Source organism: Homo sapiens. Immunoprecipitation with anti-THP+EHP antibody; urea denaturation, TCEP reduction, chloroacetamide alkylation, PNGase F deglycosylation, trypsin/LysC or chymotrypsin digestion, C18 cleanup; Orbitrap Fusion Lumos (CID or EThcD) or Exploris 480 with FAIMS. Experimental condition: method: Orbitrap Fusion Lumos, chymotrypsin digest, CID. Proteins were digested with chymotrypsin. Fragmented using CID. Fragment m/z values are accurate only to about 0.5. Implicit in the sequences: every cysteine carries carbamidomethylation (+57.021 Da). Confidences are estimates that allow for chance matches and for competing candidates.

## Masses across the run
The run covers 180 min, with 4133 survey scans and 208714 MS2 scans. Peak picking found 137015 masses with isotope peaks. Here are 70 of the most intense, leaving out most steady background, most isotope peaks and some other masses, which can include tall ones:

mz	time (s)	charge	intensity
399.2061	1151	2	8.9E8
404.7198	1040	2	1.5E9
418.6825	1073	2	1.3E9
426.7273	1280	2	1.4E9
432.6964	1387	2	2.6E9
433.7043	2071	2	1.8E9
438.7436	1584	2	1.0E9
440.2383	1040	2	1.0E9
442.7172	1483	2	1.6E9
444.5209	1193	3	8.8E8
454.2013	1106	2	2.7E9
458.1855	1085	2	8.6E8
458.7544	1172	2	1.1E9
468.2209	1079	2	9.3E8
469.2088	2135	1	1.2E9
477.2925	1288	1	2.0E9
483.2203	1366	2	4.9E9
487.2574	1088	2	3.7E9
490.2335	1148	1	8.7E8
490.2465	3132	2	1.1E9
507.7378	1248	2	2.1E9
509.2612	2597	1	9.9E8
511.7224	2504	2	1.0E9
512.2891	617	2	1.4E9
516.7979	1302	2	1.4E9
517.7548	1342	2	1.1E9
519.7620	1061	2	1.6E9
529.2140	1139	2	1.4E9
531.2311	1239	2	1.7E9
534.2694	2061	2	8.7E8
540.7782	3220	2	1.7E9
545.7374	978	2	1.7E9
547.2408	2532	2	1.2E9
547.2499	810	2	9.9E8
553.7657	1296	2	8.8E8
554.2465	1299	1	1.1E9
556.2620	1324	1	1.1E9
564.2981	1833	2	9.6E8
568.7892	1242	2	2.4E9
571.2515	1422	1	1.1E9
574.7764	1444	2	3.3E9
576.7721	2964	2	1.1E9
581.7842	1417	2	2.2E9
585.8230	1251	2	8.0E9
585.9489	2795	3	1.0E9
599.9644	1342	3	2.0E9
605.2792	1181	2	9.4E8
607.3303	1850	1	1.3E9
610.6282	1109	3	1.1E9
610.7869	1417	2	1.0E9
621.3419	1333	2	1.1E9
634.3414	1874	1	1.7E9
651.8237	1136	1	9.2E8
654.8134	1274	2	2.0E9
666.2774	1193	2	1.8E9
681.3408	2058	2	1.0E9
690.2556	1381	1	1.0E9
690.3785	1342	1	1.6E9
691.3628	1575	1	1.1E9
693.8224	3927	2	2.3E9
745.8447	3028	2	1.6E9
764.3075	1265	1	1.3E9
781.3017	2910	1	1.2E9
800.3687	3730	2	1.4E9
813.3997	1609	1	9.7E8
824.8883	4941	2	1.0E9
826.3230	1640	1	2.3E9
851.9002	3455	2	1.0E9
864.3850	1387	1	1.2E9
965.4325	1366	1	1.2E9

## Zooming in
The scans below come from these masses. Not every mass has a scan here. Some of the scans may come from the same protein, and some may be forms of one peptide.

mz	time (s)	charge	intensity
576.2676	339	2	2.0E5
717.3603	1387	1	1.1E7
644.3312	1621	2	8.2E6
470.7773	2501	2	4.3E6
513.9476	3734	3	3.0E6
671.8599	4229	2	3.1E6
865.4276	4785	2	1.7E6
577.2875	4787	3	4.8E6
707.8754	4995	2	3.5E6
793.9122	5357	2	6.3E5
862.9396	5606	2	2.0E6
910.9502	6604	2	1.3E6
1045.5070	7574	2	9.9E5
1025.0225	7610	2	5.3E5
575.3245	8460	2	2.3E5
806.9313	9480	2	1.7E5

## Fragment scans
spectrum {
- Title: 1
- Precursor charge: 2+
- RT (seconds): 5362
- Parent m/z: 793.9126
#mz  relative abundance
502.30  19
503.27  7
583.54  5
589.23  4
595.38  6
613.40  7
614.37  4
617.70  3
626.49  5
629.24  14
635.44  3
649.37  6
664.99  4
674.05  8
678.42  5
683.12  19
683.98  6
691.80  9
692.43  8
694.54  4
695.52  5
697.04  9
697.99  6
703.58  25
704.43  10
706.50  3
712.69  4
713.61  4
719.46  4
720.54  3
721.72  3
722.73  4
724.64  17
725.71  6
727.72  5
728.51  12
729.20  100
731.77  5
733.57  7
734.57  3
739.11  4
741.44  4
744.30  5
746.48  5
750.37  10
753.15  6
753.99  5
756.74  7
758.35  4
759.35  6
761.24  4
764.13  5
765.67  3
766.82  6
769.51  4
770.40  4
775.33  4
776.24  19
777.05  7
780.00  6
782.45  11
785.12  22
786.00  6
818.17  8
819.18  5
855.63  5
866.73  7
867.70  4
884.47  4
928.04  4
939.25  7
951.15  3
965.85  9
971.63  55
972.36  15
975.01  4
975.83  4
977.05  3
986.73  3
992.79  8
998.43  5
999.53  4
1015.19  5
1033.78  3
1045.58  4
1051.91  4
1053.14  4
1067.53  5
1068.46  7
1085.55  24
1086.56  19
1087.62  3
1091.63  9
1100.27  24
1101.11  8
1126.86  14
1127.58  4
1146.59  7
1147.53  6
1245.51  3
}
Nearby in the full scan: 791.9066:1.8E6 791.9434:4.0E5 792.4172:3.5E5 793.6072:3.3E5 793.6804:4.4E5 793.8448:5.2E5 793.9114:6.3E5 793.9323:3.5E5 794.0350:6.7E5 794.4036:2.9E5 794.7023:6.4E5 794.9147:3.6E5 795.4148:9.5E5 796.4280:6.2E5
Peaks accounted for: 502.30 = y4; 503.27 = y4 M+1; 589.23 = y5; 595.38 = b6-H2O; 613.40 = b6; 614.37 = b6 M+1; 703.58 = y7; 704.43 = y7 M+1; 729.20 = y14^2+; 769.51 = b7; 785.12 = precursor-H2O^2+; 884.47 = b8; 1045.58 = y10; 1067.53 = b11-H2O; 1085.55 = b11; 1086.56 = b11 M+1; 1146.59 = y11; 1147.53 = y11 M+1
Sequence: ELVVTARDGGSPSLW
P(correct): 99%
From: Protocadherin alpha-4 (PCDHA4, Q9UN74) (or a close relative)

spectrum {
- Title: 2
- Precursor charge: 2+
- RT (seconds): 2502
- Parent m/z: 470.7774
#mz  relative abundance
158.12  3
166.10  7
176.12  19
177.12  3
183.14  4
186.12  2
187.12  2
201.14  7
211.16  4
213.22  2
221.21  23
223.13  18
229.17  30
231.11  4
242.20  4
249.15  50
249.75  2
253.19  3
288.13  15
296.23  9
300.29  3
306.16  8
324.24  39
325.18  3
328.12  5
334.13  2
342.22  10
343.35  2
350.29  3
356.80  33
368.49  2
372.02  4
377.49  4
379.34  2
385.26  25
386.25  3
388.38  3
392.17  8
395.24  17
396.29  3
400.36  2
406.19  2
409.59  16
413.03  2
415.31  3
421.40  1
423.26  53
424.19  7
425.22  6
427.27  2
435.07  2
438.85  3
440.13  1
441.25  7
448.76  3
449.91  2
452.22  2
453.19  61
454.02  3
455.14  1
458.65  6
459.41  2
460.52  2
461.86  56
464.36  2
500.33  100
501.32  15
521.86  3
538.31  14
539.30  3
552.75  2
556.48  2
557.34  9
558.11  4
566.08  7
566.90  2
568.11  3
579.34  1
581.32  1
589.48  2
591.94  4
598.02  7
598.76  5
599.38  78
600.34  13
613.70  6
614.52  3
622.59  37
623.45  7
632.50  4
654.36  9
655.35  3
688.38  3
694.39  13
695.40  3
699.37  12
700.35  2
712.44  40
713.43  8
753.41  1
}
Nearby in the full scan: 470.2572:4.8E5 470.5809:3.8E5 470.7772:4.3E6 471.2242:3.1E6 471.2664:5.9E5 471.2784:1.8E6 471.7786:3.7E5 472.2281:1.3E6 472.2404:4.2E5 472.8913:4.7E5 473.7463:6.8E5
Peaks accounted for: 201.14 = a2; 229.17 = y2 or b2; 324.24 = b3-H2O; 342.22 = b3; 356.80 = y6^2+ or b6^2+; 385.26 = y3; 386.25 = y3 M+1; 423.26 = b4-H2O; 424.19 = b4-H2O M+1; 441.25 = b4; 461.86 = precursor-H2O^2+; 500.33 = y4; 501.32 = y4 M+1; 538.31 = b5-H2O; 539.30 = b5-H2O M+1; 599.38 = y5; 600.34 = y5 M+1; 694.39 = b6-H2O; 712.44 = y6; 713.43 = y6 M+1
Sequence: EVIVDRPL
P(correct): 99%
From: Protocadherin alpha-4 (PCDHA4, Q9UN74) (or a close relative)

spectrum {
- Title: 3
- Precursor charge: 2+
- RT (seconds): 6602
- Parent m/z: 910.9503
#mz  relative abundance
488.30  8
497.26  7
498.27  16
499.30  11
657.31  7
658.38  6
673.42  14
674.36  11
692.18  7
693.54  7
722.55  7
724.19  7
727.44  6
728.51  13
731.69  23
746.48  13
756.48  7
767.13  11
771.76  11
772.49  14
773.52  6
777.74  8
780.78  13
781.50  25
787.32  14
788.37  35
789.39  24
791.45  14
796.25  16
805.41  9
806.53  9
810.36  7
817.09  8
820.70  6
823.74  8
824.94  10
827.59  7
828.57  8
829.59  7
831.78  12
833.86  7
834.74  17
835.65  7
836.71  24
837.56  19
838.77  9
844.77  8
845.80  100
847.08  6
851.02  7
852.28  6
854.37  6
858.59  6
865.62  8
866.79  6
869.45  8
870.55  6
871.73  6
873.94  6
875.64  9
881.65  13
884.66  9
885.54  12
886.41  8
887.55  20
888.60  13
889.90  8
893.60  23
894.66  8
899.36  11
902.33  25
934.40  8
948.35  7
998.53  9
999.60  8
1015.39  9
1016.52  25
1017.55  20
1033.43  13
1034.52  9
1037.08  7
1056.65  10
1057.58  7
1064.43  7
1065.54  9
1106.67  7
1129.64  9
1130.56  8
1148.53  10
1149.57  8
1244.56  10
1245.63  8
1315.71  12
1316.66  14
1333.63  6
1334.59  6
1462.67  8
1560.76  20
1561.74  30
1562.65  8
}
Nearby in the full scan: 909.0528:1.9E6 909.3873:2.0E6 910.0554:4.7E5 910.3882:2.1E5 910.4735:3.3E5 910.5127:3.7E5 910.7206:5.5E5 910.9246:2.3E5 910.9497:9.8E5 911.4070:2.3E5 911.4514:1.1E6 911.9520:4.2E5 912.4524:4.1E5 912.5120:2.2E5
Peaks accounted for: 488.30 = y4; 673.42 = y6; 692.18 = b6; 787.32 = b7-H2O; 788.37 = y7 or b7-NH3; 805.41 = b7; 869.45 = y8-H2O; 887.55 = y8; 888.60 = y8 M+1; 934.40 = b8; 998.53 = y9-H2O; 1015.39 = b9-H2O; 1016.52 = y9; 1017.55 = y9 M+1; 1033.43 = b9; 1034.52 = b9 M+1; 1129.64 = y10; 1148.53 = b10; 1149.57 = b10 M+1; 1244.56 = y11; 1245.63 = y11 M+1; 1315.71 = y12; 1316.66 = b12-NH3; 1333.63 = b12; 1334.59 = b12 M+1; 1560.76 = b14
Sequence: ENYVADIEVDGKQVEL
P(correct): 99%
From: Transforming protein RhoA (RHOA, P61586) (or a close relative)

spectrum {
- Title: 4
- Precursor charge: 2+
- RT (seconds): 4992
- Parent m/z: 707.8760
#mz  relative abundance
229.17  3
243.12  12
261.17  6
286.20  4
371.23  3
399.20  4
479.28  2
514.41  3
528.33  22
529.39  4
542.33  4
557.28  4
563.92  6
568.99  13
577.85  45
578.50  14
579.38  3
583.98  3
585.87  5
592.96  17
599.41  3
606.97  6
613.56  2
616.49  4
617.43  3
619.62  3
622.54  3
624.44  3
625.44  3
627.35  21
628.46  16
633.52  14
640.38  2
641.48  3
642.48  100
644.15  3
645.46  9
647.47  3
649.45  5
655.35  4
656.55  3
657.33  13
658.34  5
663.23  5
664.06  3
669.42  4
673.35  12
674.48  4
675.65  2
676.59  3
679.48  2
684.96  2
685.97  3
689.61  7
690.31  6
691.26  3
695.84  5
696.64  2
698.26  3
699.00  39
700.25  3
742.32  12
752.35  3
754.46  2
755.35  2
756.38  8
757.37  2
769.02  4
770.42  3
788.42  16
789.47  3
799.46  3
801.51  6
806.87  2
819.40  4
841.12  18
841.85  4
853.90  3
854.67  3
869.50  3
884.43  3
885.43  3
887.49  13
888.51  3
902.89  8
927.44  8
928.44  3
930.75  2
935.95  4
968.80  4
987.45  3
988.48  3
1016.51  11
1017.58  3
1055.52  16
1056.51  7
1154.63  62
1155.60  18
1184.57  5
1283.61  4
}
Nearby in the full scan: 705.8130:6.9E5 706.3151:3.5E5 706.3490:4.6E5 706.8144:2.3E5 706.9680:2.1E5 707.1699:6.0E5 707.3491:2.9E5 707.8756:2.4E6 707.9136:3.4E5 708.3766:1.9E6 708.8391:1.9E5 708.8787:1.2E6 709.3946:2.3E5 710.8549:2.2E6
Relative to scan 3, the neutral mass is about 406.15 Da lighter. Recurring here: scan 3's y6, y8 and y9. Moved by the same mass: scan 3's b6 to 286.20 (b3 here), b7 to 399.20 (b4 here), b8 to 528.33 (b5 here), b9 to 627.35 (b6 here), b10 to 742.32 (b7 here).
Peaks accounted for: 243.12 = y2-H2O; 261.17 = y2; 286.20 = b3; 371.23 = a4; 399.20 = b4; 528.33 = b5; 529.39 = b5 M+1; 568.99 = b11-H2O^2+; 577.85 = b11^2+; 616.49 = y5; 627.35 = b6; 642.48 = b12^2+; 655.35 = y6-H2O; 673.35 = y6; 674.48 = y6 M+1; 699.00 = precursor-H2O^2+; 742.32 = b7; 770.42 = y7-H2O; 788.42 = y7; 789.47 = y7 M+1; 799.46 = b8; 869.50 = y8-H2O; 887.49 = y8; 888.51 = y8 M+1; 927.44 = b9; 928.44 = b9 M+1; 1016.51 = y9; 1017.58 = y9 M+1; 1055.52 = b10; 1056.51 = b10 M+1; 1154.63 = b11; 1155.60 = b11 M+1; 1283.61 = b12
Sequence: VADIEVDGKQVEL
P(correct): 99%
From: Transforming protein RhoA (RHOA, P61586) (or a close relative)

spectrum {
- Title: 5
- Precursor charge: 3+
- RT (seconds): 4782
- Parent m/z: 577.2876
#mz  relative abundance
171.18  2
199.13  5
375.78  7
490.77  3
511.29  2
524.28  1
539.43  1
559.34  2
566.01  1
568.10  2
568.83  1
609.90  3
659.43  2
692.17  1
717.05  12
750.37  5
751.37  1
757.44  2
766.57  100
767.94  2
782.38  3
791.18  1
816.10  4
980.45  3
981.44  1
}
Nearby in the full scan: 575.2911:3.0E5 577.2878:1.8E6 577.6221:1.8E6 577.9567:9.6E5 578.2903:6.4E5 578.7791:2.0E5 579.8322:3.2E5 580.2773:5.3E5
Peaks accounted for: 375.78 = b6^2+; 568.10 = y4; 816.10 = y13^2+; 980.45 = y8; 981.44 = y8 M+1
Sequence: VKDYFPDPVTVTWY
P(correct): 90%

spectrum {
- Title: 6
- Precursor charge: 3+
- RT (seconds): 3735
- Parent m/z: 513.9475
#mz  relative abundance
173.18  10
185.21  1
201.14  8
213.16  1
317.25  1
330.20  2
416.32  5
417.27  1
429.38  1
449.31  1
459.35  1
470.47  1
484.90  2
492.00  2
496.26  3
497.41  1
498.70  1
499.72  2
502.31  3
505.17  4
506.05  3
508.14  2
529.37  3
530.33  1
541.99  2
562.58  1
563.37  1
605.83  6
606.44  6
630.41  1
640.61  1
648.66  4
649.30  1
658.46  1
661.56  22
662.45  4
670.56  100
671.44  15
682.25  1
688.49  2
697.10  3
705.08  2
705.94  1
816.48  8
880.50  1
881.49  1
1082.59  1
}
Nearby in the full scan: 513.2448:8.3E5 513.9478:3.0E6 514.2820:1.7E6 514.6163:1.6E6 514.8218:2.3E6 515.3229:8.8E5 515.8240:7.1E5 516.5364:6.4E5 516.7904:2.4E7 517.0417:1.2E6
Peaks accounted for: 173.18 = a2; 201.14 = b2; 416.32 = y4; 417.27 = y4 M+1; 508.14 = precursor-H2O^3+; 529.37 = y5; 530.33 = y5 M+1; 541.99 = y10^2+; 605.83 = y11^2+; 661.56 = y12-H2O^2+; 670.56 = y12^2+; 705.08 = b13^2+
Sequence: SLEKPPDDELVKGL
P(correct): 99%
From: Protocadherin alpha-4 (PCDHA4, Q9UN74)

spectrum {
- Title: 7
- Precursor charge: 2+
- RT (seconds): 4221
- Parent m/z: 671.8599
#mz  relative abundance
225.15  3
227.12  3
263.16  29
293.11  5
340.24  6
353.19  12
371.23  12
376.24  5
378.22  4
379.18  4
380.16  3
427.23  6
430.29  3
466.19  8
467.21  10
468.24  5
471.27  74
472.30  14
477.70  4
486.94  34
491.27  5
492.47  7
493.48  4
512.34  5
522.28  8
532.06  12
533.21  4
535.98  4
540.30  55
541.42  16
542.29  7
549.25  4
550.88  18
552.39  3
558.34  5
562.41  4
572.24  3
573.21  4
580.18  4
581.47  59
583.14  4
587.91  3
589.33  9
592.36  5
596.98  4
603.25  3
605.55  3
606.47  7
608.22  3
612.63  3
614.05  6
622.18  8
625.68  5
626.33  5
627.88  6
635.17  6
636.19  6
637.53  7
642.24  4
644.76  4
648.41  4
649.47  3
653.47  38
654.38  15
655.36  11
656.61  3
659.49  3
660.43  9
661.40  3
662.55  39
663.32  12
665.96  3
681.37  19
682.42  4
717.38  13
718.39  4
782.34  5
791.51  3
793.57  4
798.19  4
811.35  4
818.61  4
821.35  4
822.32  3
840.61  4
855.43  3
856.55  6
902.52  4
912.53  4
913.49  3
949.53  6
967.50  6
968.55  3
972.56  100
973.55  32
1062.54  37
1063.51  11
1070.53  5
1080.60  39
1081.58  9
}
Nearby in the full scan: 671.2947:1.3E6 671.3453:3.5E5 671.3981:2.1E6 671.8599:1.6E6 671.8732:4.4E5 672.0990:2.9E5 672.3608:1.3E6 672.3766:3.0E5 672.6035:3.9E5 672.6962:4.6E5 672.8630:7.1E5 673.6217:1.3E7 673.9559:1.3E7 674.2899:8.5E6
Peaks accounted for: 225.15 = b2-H2O; 263.16 = y2; 353.19 = b3-H2O; 371.23 = b3; 376.24 = y3; 486.94 = y10^2+; 550.88 = y11^2+; 589.33 = b12^2+; 626.33 = b6; 660.43 = y6; 661.40 = y6 M+1; 662.55 = precursor-H2O^2+; 717.38 = y7; 718.39 = y7 M+1; 811.35 = b9; 949.53 = b10-H2O; 967.50 = b10; 968.55 = b10 M+1; 972.56 = y10; 973.55 = y10 M+1; 1062.54 = b11-H2O; 1063.51 = b11-H2O M+1; 1080.60 = b11; 1081.58 = b11 M+1
Sequence: ELQPGTGGARIPF
P(correct): 99%
From: Protocadherin alpha-4 (PCDHA4, Q9UN74) (or a close relative)

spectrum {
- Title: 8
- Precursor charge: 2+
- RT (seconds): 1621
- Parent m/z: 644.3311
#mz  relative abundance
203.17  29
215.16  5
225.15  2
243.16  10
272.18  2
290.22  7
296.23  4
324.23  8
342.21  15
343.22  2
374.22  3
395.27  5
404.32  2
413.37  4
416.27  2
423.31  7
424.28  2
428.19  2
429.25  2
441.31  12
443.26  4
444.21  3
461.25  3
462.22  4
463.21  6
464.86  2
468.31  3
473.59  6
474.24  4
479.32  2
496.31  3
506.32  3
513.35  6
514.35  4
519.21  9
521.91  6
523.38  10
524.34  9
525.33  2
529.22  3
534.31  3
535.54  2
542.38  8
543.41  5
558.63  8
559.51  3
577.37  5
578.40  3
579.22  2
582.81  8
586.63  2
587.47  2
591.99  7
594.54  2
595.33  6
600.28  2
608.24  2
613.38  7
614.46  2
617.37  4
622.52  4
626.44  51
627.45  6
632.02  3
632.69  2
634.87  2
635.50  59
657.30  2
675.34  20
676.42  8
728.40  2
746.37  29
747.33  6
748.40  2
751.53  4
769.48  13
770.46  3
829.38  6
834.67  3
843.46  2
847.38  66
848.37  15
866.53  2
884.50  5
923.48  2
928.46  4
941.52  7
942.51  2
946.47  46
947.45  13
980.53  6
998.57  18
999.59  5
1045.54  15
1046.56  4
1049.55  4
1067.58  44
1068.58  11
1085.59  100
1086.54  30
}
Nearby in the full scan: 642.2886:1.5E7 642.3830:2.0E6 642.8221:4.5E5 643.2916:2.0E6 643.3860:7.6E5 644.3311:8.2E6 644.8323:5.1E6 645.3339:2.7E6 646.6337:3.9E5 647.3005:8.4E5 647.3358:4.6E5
Against scan 1, this peptide measures about 299.16 Da lighter. Recurring here: scan 1's b6, b7, b8 and b11. Shifted by that mass: that scan's y4 to 203.17 (y2 here), y5 to 290.22 (y3 here), y7 to 404.32 (y5 here), y10 to 746.37 (y8 here), y11 to 847.38 (y9 here).
Peaks accounted for: 203.17 = y2; 215.16 = a2; 225.15 = b2-H2O; 243.16 = b2; 290.22 = y3; 324.23 = b3-H2O; 342.21 = b3; 404.32 = y5; 413.37 = a4; 423.31 = b4-H2O; 424.28 = b4-H2O M+1; 441.31 = b4; 519.21 = y6; 523.38 = y11^2+; 542.38 = b5; 595.33 = b6-H2O; 613.38 = b6; 614.46 = b6 M+1; 635.50 = precursor-H2O^2+; 657.30 = y7-H2O; 675.34 = y7; 676.42 = y7 M+1; 728.40 = y8-H2O; 746.37 = y8; 747.33 = y8 M+1; 751.53 = b7-H2O; 769.48 = b7; 770.46 = b7 M+1; 829.38 = y9-H2O; 847.38 = y9; 848.37 = y9 M+1; 866.53 = b8-H2O; 884.50 = b8; 923.48 = b9-H2O; 928.46 = y10-H2O; 941.52 = b9; 942.51 = b9 M+1; 946.47 = y10; 947.45 = y10 M+1; 980.53 = b10-H2O; 998.57 = b10; 999.59 = b10 M+1; 1045.54 = y11; 1046.56 = y11 M+1; 1067.58 = b11-H2O; 1085.59 = b11; 1086.54 = b11 M+1
Sequence: ELVVTARDGGSPS
P(correct): 99%
From: Protocadherin alpha-4 (PCDHA4, Q9UN74) (or a close relative)

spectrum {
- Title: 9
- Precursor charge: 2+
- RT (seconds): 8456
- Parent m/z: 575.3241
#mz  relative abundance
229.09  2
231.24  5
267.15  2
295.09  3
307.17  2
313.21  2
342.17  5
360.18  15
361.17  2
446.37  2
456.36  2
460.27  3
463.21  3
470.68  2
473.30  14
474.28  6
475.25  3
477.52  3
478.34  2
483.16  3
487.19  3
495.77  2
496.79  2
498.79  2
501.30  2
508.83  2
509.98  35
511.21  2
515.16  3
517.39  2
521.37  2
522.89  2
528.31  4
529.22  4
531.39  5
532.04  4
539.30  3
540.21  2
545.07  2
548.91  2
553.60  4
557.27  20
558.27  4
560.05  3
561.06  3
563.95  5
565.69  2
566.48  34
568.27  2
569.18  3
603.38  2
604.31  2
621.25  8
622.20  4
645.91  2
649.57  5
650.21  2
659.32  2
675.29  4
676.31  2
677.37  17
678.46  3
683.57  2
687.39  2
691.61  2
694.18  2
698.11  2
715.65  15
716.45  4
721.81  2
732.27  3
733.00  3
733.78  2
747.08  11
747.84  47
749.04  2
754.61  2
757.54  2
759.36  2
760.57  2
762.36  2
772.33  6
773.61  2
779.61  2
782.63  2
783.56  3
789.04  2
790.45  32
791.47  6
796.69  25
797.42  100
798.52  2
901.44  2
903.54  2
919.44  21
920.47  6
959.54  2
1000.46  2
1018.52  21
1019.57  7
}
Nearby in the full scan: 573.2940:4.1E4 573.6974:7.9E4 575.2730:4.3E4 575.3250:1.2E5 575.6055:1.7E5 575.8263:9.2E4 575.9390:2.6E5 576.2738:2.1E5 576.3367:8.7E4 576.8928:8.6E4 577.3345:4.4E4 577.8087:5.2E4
Peaks accounted for: 229.09 = b2-H2O; 231.24 = y2; 342.17 = y3-H2O; 360.18 = y3; 361.17 = y3 M+1; 463.21 = b4; 473.30 = y4; 566.48 = precursor-H2O^2+; 659.32 = b6-H2O; 677.37 = b6; 678.46 = b6 M+1; 687.39 = y6; 772.33 = b7-H2O; 790.45 = b7; 791.47 = b7 M+1; 901.44 = b8-H2O; 919.44 = b8; 920.47 = b8 M+1; 1000.46 = b9-H2O; 1018.52 = b9; 1019.57 = b9 M+1
Sequence: FVSETLIEVL
P(correct): 90%

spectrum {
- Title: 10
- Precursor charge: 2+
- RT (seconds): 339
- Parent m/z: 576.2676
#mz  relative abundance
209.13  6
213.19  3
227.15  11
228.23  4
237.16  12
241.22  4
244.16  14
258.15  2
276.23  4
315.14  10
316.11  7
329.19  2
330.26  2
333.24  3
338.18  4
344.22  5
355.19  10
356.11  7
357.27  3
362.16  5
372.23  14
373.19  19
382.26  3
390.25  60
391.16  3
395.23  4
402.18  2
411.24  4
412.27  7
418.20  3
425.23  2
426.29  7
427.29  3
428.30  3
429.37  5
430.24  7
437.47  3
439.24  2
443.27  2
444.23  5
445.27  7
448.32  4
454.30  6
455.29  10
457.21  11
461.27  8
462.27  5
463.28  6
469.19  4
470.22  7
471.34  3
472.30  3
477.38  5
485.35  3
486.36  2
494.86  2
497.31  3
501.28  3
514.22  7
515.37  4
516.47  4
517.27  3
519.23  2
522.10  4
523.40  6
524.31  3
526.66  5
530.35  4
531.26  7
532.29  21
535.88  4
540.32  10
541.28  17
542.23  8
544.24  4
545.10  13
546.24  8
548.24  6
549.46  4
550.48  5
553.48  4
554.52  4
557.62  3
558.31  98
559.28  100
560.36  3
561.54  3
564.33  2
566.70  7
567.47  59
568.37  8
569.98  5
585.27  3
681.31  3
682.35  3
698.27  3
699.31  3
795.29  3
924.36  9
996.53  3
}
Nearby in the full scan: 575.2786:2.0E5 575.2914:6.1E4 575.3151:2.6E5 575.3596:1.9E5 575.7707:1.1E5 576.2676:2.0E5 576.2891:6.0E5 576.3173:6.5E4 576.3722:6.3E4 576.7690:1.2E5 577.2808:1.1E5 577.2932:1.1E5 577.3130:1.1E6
Peaks accounted for: 329.19 = a3; 355.19 = y3-H2O; 373.19 = y3; 390.25 = b7^2+; 443.27 = a4; 454.30 = b4-NH3; 470.22 = y4; 585.27 = b5; 681.31 = y6; 795.29 = y7; 924.36 = y8; 996.53 = b9
Sequence: VKENNPPGCH
P(correct): 99%
From: Protocadherin alpha-4 (PCDHA4, Q9UN74) (or a close relative)

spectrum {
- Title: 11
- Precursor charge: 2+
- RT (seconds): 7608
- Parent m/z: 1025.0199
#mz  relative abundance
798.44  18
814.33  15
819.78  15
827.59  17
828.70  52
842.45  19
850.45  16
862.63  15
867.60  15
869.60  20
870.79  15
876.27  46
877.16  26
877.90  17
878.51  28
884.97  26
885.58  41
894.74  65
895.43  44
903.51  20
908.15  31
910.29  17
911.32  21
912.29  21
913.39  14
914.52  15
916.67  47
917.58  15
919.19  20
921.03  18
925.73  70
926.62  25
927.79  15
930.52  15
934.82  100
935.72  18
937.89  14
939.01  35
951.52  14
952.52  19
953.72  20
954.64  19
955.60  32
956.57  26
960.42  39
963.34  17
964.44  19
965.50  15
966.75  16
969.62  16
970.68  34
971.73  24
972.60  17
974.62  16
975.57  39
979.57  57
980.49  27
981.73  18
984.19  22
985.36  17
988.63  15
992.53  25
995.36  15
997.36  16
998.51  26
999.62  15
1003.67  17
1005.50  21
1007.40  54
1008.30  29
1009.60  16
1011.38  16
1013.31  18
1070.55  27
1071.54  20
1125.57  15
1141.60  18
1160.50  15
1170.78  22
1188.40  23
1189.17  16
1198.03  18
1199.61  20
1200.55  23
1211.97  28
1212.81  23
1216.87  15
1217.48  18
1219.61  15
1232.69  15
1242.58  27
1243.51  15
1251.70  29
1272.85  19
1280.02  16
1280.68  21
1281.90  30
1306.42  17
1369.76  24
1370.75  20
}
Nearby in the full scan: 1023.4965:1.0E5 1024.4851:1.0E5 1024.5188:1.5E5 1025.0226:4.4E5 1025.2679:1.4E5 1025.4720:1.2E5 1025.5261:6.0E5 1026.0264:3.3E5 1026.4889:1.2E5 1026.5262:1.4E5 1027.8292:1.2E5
Peaks accounted for: 828.70 = b16^2+; 842.45 = b8; 850.45 = y8; 955.60 = b9; 975.57 = y18^2+; 979.57 = y9; 980.49 = y9 M+1; 1070.55 = b10; 1071.54 = b10 M+1; 1199.61 = b11; 1369.76 = b13; 1370.75 = b13 M+1
Sequence: VIKLN(deam)ASDLDEGLNGDIVY
P(correct): 90%
From: Protocadherin alpha-4 (PCDHA4, Q9UN74)

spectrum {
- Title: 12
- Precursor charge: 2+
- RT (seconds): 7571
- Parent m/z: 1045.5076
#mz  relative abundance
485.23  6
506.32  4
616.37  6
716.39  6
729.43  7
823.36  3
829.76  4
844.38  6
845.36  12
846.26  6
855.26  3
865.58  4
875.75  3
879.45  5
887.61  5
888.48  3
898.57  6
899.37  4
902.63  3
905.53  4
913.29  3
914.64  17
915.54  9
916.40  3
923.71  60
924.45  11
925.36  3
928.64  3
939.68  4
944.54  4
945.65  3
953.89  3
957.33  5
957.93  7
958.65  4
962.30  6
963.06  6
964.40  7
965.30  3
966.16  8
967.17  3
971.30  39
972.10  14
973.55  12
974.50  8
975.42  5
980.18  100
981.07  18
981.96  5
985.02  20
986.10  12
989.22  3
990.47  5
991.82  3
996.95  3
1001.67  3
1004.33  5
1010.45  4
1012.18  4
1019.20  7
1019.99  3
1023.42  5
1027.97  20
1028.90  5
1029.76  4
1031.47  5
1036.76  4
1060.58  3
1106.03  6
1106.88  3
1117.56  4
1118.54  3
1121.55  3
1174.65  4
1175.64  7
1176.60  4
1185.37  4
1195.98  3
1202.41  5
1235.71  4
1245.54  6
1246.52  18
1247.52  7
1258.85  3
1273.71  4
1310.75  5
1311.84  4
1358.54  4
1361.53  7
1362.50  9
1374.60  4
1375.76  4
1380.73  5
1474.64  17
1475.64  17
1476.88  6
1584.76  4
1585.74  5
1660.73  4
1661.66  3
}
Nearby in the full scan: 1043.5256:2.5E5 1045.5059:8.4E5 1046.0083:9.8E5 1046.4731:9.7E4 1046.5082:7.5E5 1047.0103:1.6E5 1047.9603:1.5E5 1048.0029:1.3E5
Peaks accounted for: 506.32 = b4; 616.37 = y6; 716.39 = b6; 729.43 = y7; 844.38 = y8; 845.36 = b7; 846.26 = b7 M+1; 914.64 = b18-H2O^2+; 923.71 = b18^2+; 973.55 = b9; 974.50 = b9 M+1; 980.18 = b19^2+; 1060.58 = b10; 1117.56 = y11; 1118.54 = y11 M+1; 1175.64 = b11; 1176.60 = b11 M+1; 1245.54 = y13; 1246.52 = b12; 1247.52 = b12 M+1; 1361.53 = b13; 1374.60 = y14; 1375.76 = y14 M+1; 1474.64 = b14; 1475.64 = b14 M+1; 1584.76 = y16; 1585.74 = y16 M+1; 1660.73 = b16; 1661.66 = b16 M+1
Sequence: DSRFPLEGASDADIGENALL
P(correct): 99%
From: Protocadherin alpha-4 (PCDHA4, Q9UN74) (or a close relative)

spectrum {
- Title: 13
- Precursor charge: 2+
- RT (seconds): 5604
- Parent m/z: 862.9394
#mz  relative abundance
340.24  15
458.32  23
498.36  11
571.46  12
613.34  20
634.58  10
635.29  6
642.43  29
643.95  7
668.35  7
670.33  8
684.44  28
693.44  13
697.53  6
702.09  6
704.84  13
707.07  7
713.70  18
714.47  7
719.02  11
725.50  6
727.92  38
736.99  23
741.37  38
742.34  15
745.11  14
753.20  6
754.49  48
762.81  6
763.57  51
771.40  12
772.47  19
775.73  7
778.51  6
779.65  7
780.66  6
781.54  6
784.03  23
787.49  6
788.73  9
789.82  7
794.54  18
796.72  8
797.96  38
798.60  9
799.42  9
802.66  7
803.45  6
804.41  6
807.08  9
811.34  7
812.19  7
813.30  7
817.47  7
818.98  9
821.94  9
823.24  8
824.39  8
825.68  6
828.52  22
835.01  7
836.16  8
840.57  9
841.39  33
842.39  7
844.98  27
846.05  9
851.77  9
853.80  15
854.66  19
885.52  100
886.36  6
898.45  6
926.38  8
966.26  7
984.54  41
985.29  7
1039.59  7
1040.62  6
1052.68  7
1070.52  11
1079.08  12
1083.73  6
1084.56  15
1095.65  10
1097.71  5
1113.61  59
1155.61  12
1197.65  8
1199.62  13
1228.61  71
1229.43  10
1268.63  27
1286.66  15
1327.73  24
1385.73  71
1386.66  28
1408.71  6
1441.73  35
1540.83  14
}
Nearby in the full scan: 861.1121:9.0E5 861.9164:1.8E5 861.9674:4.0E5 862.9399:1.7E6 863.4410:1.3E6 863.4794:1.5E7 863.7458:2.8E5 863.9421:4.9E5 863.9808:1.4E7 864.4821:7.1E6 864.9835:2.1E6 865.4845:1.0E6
Peaks accounted for: 340.24 = y3; 668.35 = b7-H2O; 713.70 = y13^2+; 736.99 = b14^2+; 781.54 = b8-H2O; 799.42 = b8; 811.34 = y7; 853.80 = precursor-H2O^2+; 926.38 = y8; 1039.59 = y9; 1040.62 = y9 M+1; 1052.68 = b10-H2O; 1070.52 = b10; 1197.65 = y11; 1199.62 = b11; 1268.63 = b12-H2O; 1286.66 = b12; 1385.73 = b13; 1386.66 = b13 M+1; 1408.71 = y13-NH3
Sequence: SLVLDSALDRESVSAY
P(correct): 99%
From: Protocadherin alpha-4 (PCDHA4, Q9UN74) (or a close relative)

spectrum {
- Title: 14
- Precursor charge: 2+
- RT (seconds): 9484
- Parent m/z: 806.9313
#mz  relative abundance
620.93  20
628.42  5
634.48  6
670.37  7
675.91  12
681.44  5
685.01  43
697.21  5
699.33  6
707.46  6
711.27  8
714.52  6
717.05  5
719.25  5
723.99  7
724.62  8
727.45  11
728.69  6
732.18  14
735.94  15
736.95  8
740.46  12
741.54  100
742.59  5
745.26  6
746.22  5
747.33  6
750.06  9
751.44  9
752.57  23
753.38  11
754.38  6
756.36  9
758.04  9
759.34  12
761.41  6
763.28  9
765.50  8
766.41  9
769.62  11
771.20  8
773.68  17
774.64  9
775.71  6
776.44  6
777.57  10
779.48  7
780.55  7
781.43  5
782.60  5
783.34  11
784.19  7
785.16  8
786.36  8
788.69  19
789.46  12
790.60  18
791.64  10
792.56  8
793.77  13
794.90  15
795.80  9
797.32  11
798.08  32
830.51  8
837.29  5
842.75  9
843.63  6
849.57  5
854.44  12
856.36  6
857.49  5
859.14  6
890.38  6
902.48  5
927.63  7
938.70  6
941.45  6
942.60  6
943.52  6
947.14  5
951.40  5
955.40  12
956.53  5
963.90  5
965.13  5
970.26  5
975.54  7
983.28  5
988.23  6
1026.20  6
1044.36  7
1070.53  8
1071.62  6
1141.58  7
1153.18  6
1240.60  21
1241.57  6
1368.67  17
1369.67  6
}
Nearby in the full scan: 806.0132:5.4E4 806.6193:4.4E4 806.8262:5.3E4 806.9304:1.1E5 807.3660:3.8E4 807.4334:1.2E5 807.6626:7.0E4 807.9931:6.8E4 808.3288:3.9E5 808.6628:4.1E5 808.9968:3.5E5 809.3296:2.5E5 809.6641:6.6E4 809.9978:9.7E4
Peaks accounted for: 670.37 = b7; 759.34 = y7; 766.41 = b8-NH3; 783.34 = b8; 784.19 = b8 M+1; 798.08 = precursor-H2O^2+; 830.51 = y8; 854.44 = b9; 943.52 = y9; 955.40 = b10; 956.53 = b10 M+1; 1070.53 = b11; 1141.58 = b12; 1240.60 = b13; 1241.57 = b13 M+1; 1368.67 = b14
Sequence: AGDIANQLATDAVQIL
P(correct): 99%
From: Medium-chain specific acyl-CoA dehydrogenase, mitochondrial (ACADM, P11310)

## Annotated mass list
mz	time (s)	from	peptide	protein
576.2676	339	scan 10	VKENNPPGCH	PCDHA4 (or a close relative)
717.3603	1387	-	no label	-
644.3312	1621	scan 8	ELVVTARDGGSPS	PCDHA4 (or a close relative)
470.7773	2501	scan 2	EVIVDRPL	PCDHA4 (or a close relative)
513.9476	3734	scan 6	SLEKPPDDELVKGL	PCDHA4
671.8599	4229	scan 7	ELQPGTGGARIPF	PCDHA4 (or a close relative)
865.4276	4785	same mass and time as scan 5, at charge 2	VKDYFPDPVTVTWY	-
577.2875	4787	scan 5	VKDYFPDPVTVTWY	-
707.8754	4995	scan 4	VADIEVDGKQVEL	RHOA (or a close relative)
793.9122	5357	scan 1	ELVVTARDGGSPSLW	PCDHA4 (or a close relative)
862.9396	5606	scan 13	SLVLDSALDRESVSAY	PCDHA4 (or a close relative)
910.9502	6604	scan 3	ENYVADIEVDGKQVEL	RHOA (or a close relative)
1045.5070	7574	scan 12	DSRFPLEGASDADIGENALL	PCDHA4 (or a close relative)
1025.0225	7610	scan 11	VIKLN(deam)ASDLDEGLNGDIVY	PCDHA4
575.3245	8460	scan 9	FVSETLIEVL	-
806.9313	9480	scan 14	AGDIANQLATDAVQIL	ACADM

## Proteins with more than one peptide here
- Scans 1, 2, 6, 7, 8, 10, 11, 12 and 13: 9 peptides of Protocadherin alpha-4 (PCDHA4, Q9UN74). These scans cover residues 107-114, 149-168, 179-192, 261-279, 406-436, 464-473 and 610-622 of its 947 residues. 7 of the peptides could also come from a close relative.
- Scans 3 and 4: 2 peptides of Transforming protein RhoA (RHOA, P61586). These scans cover residues 40-55 of its 193 residues. Each could also come from a close relative.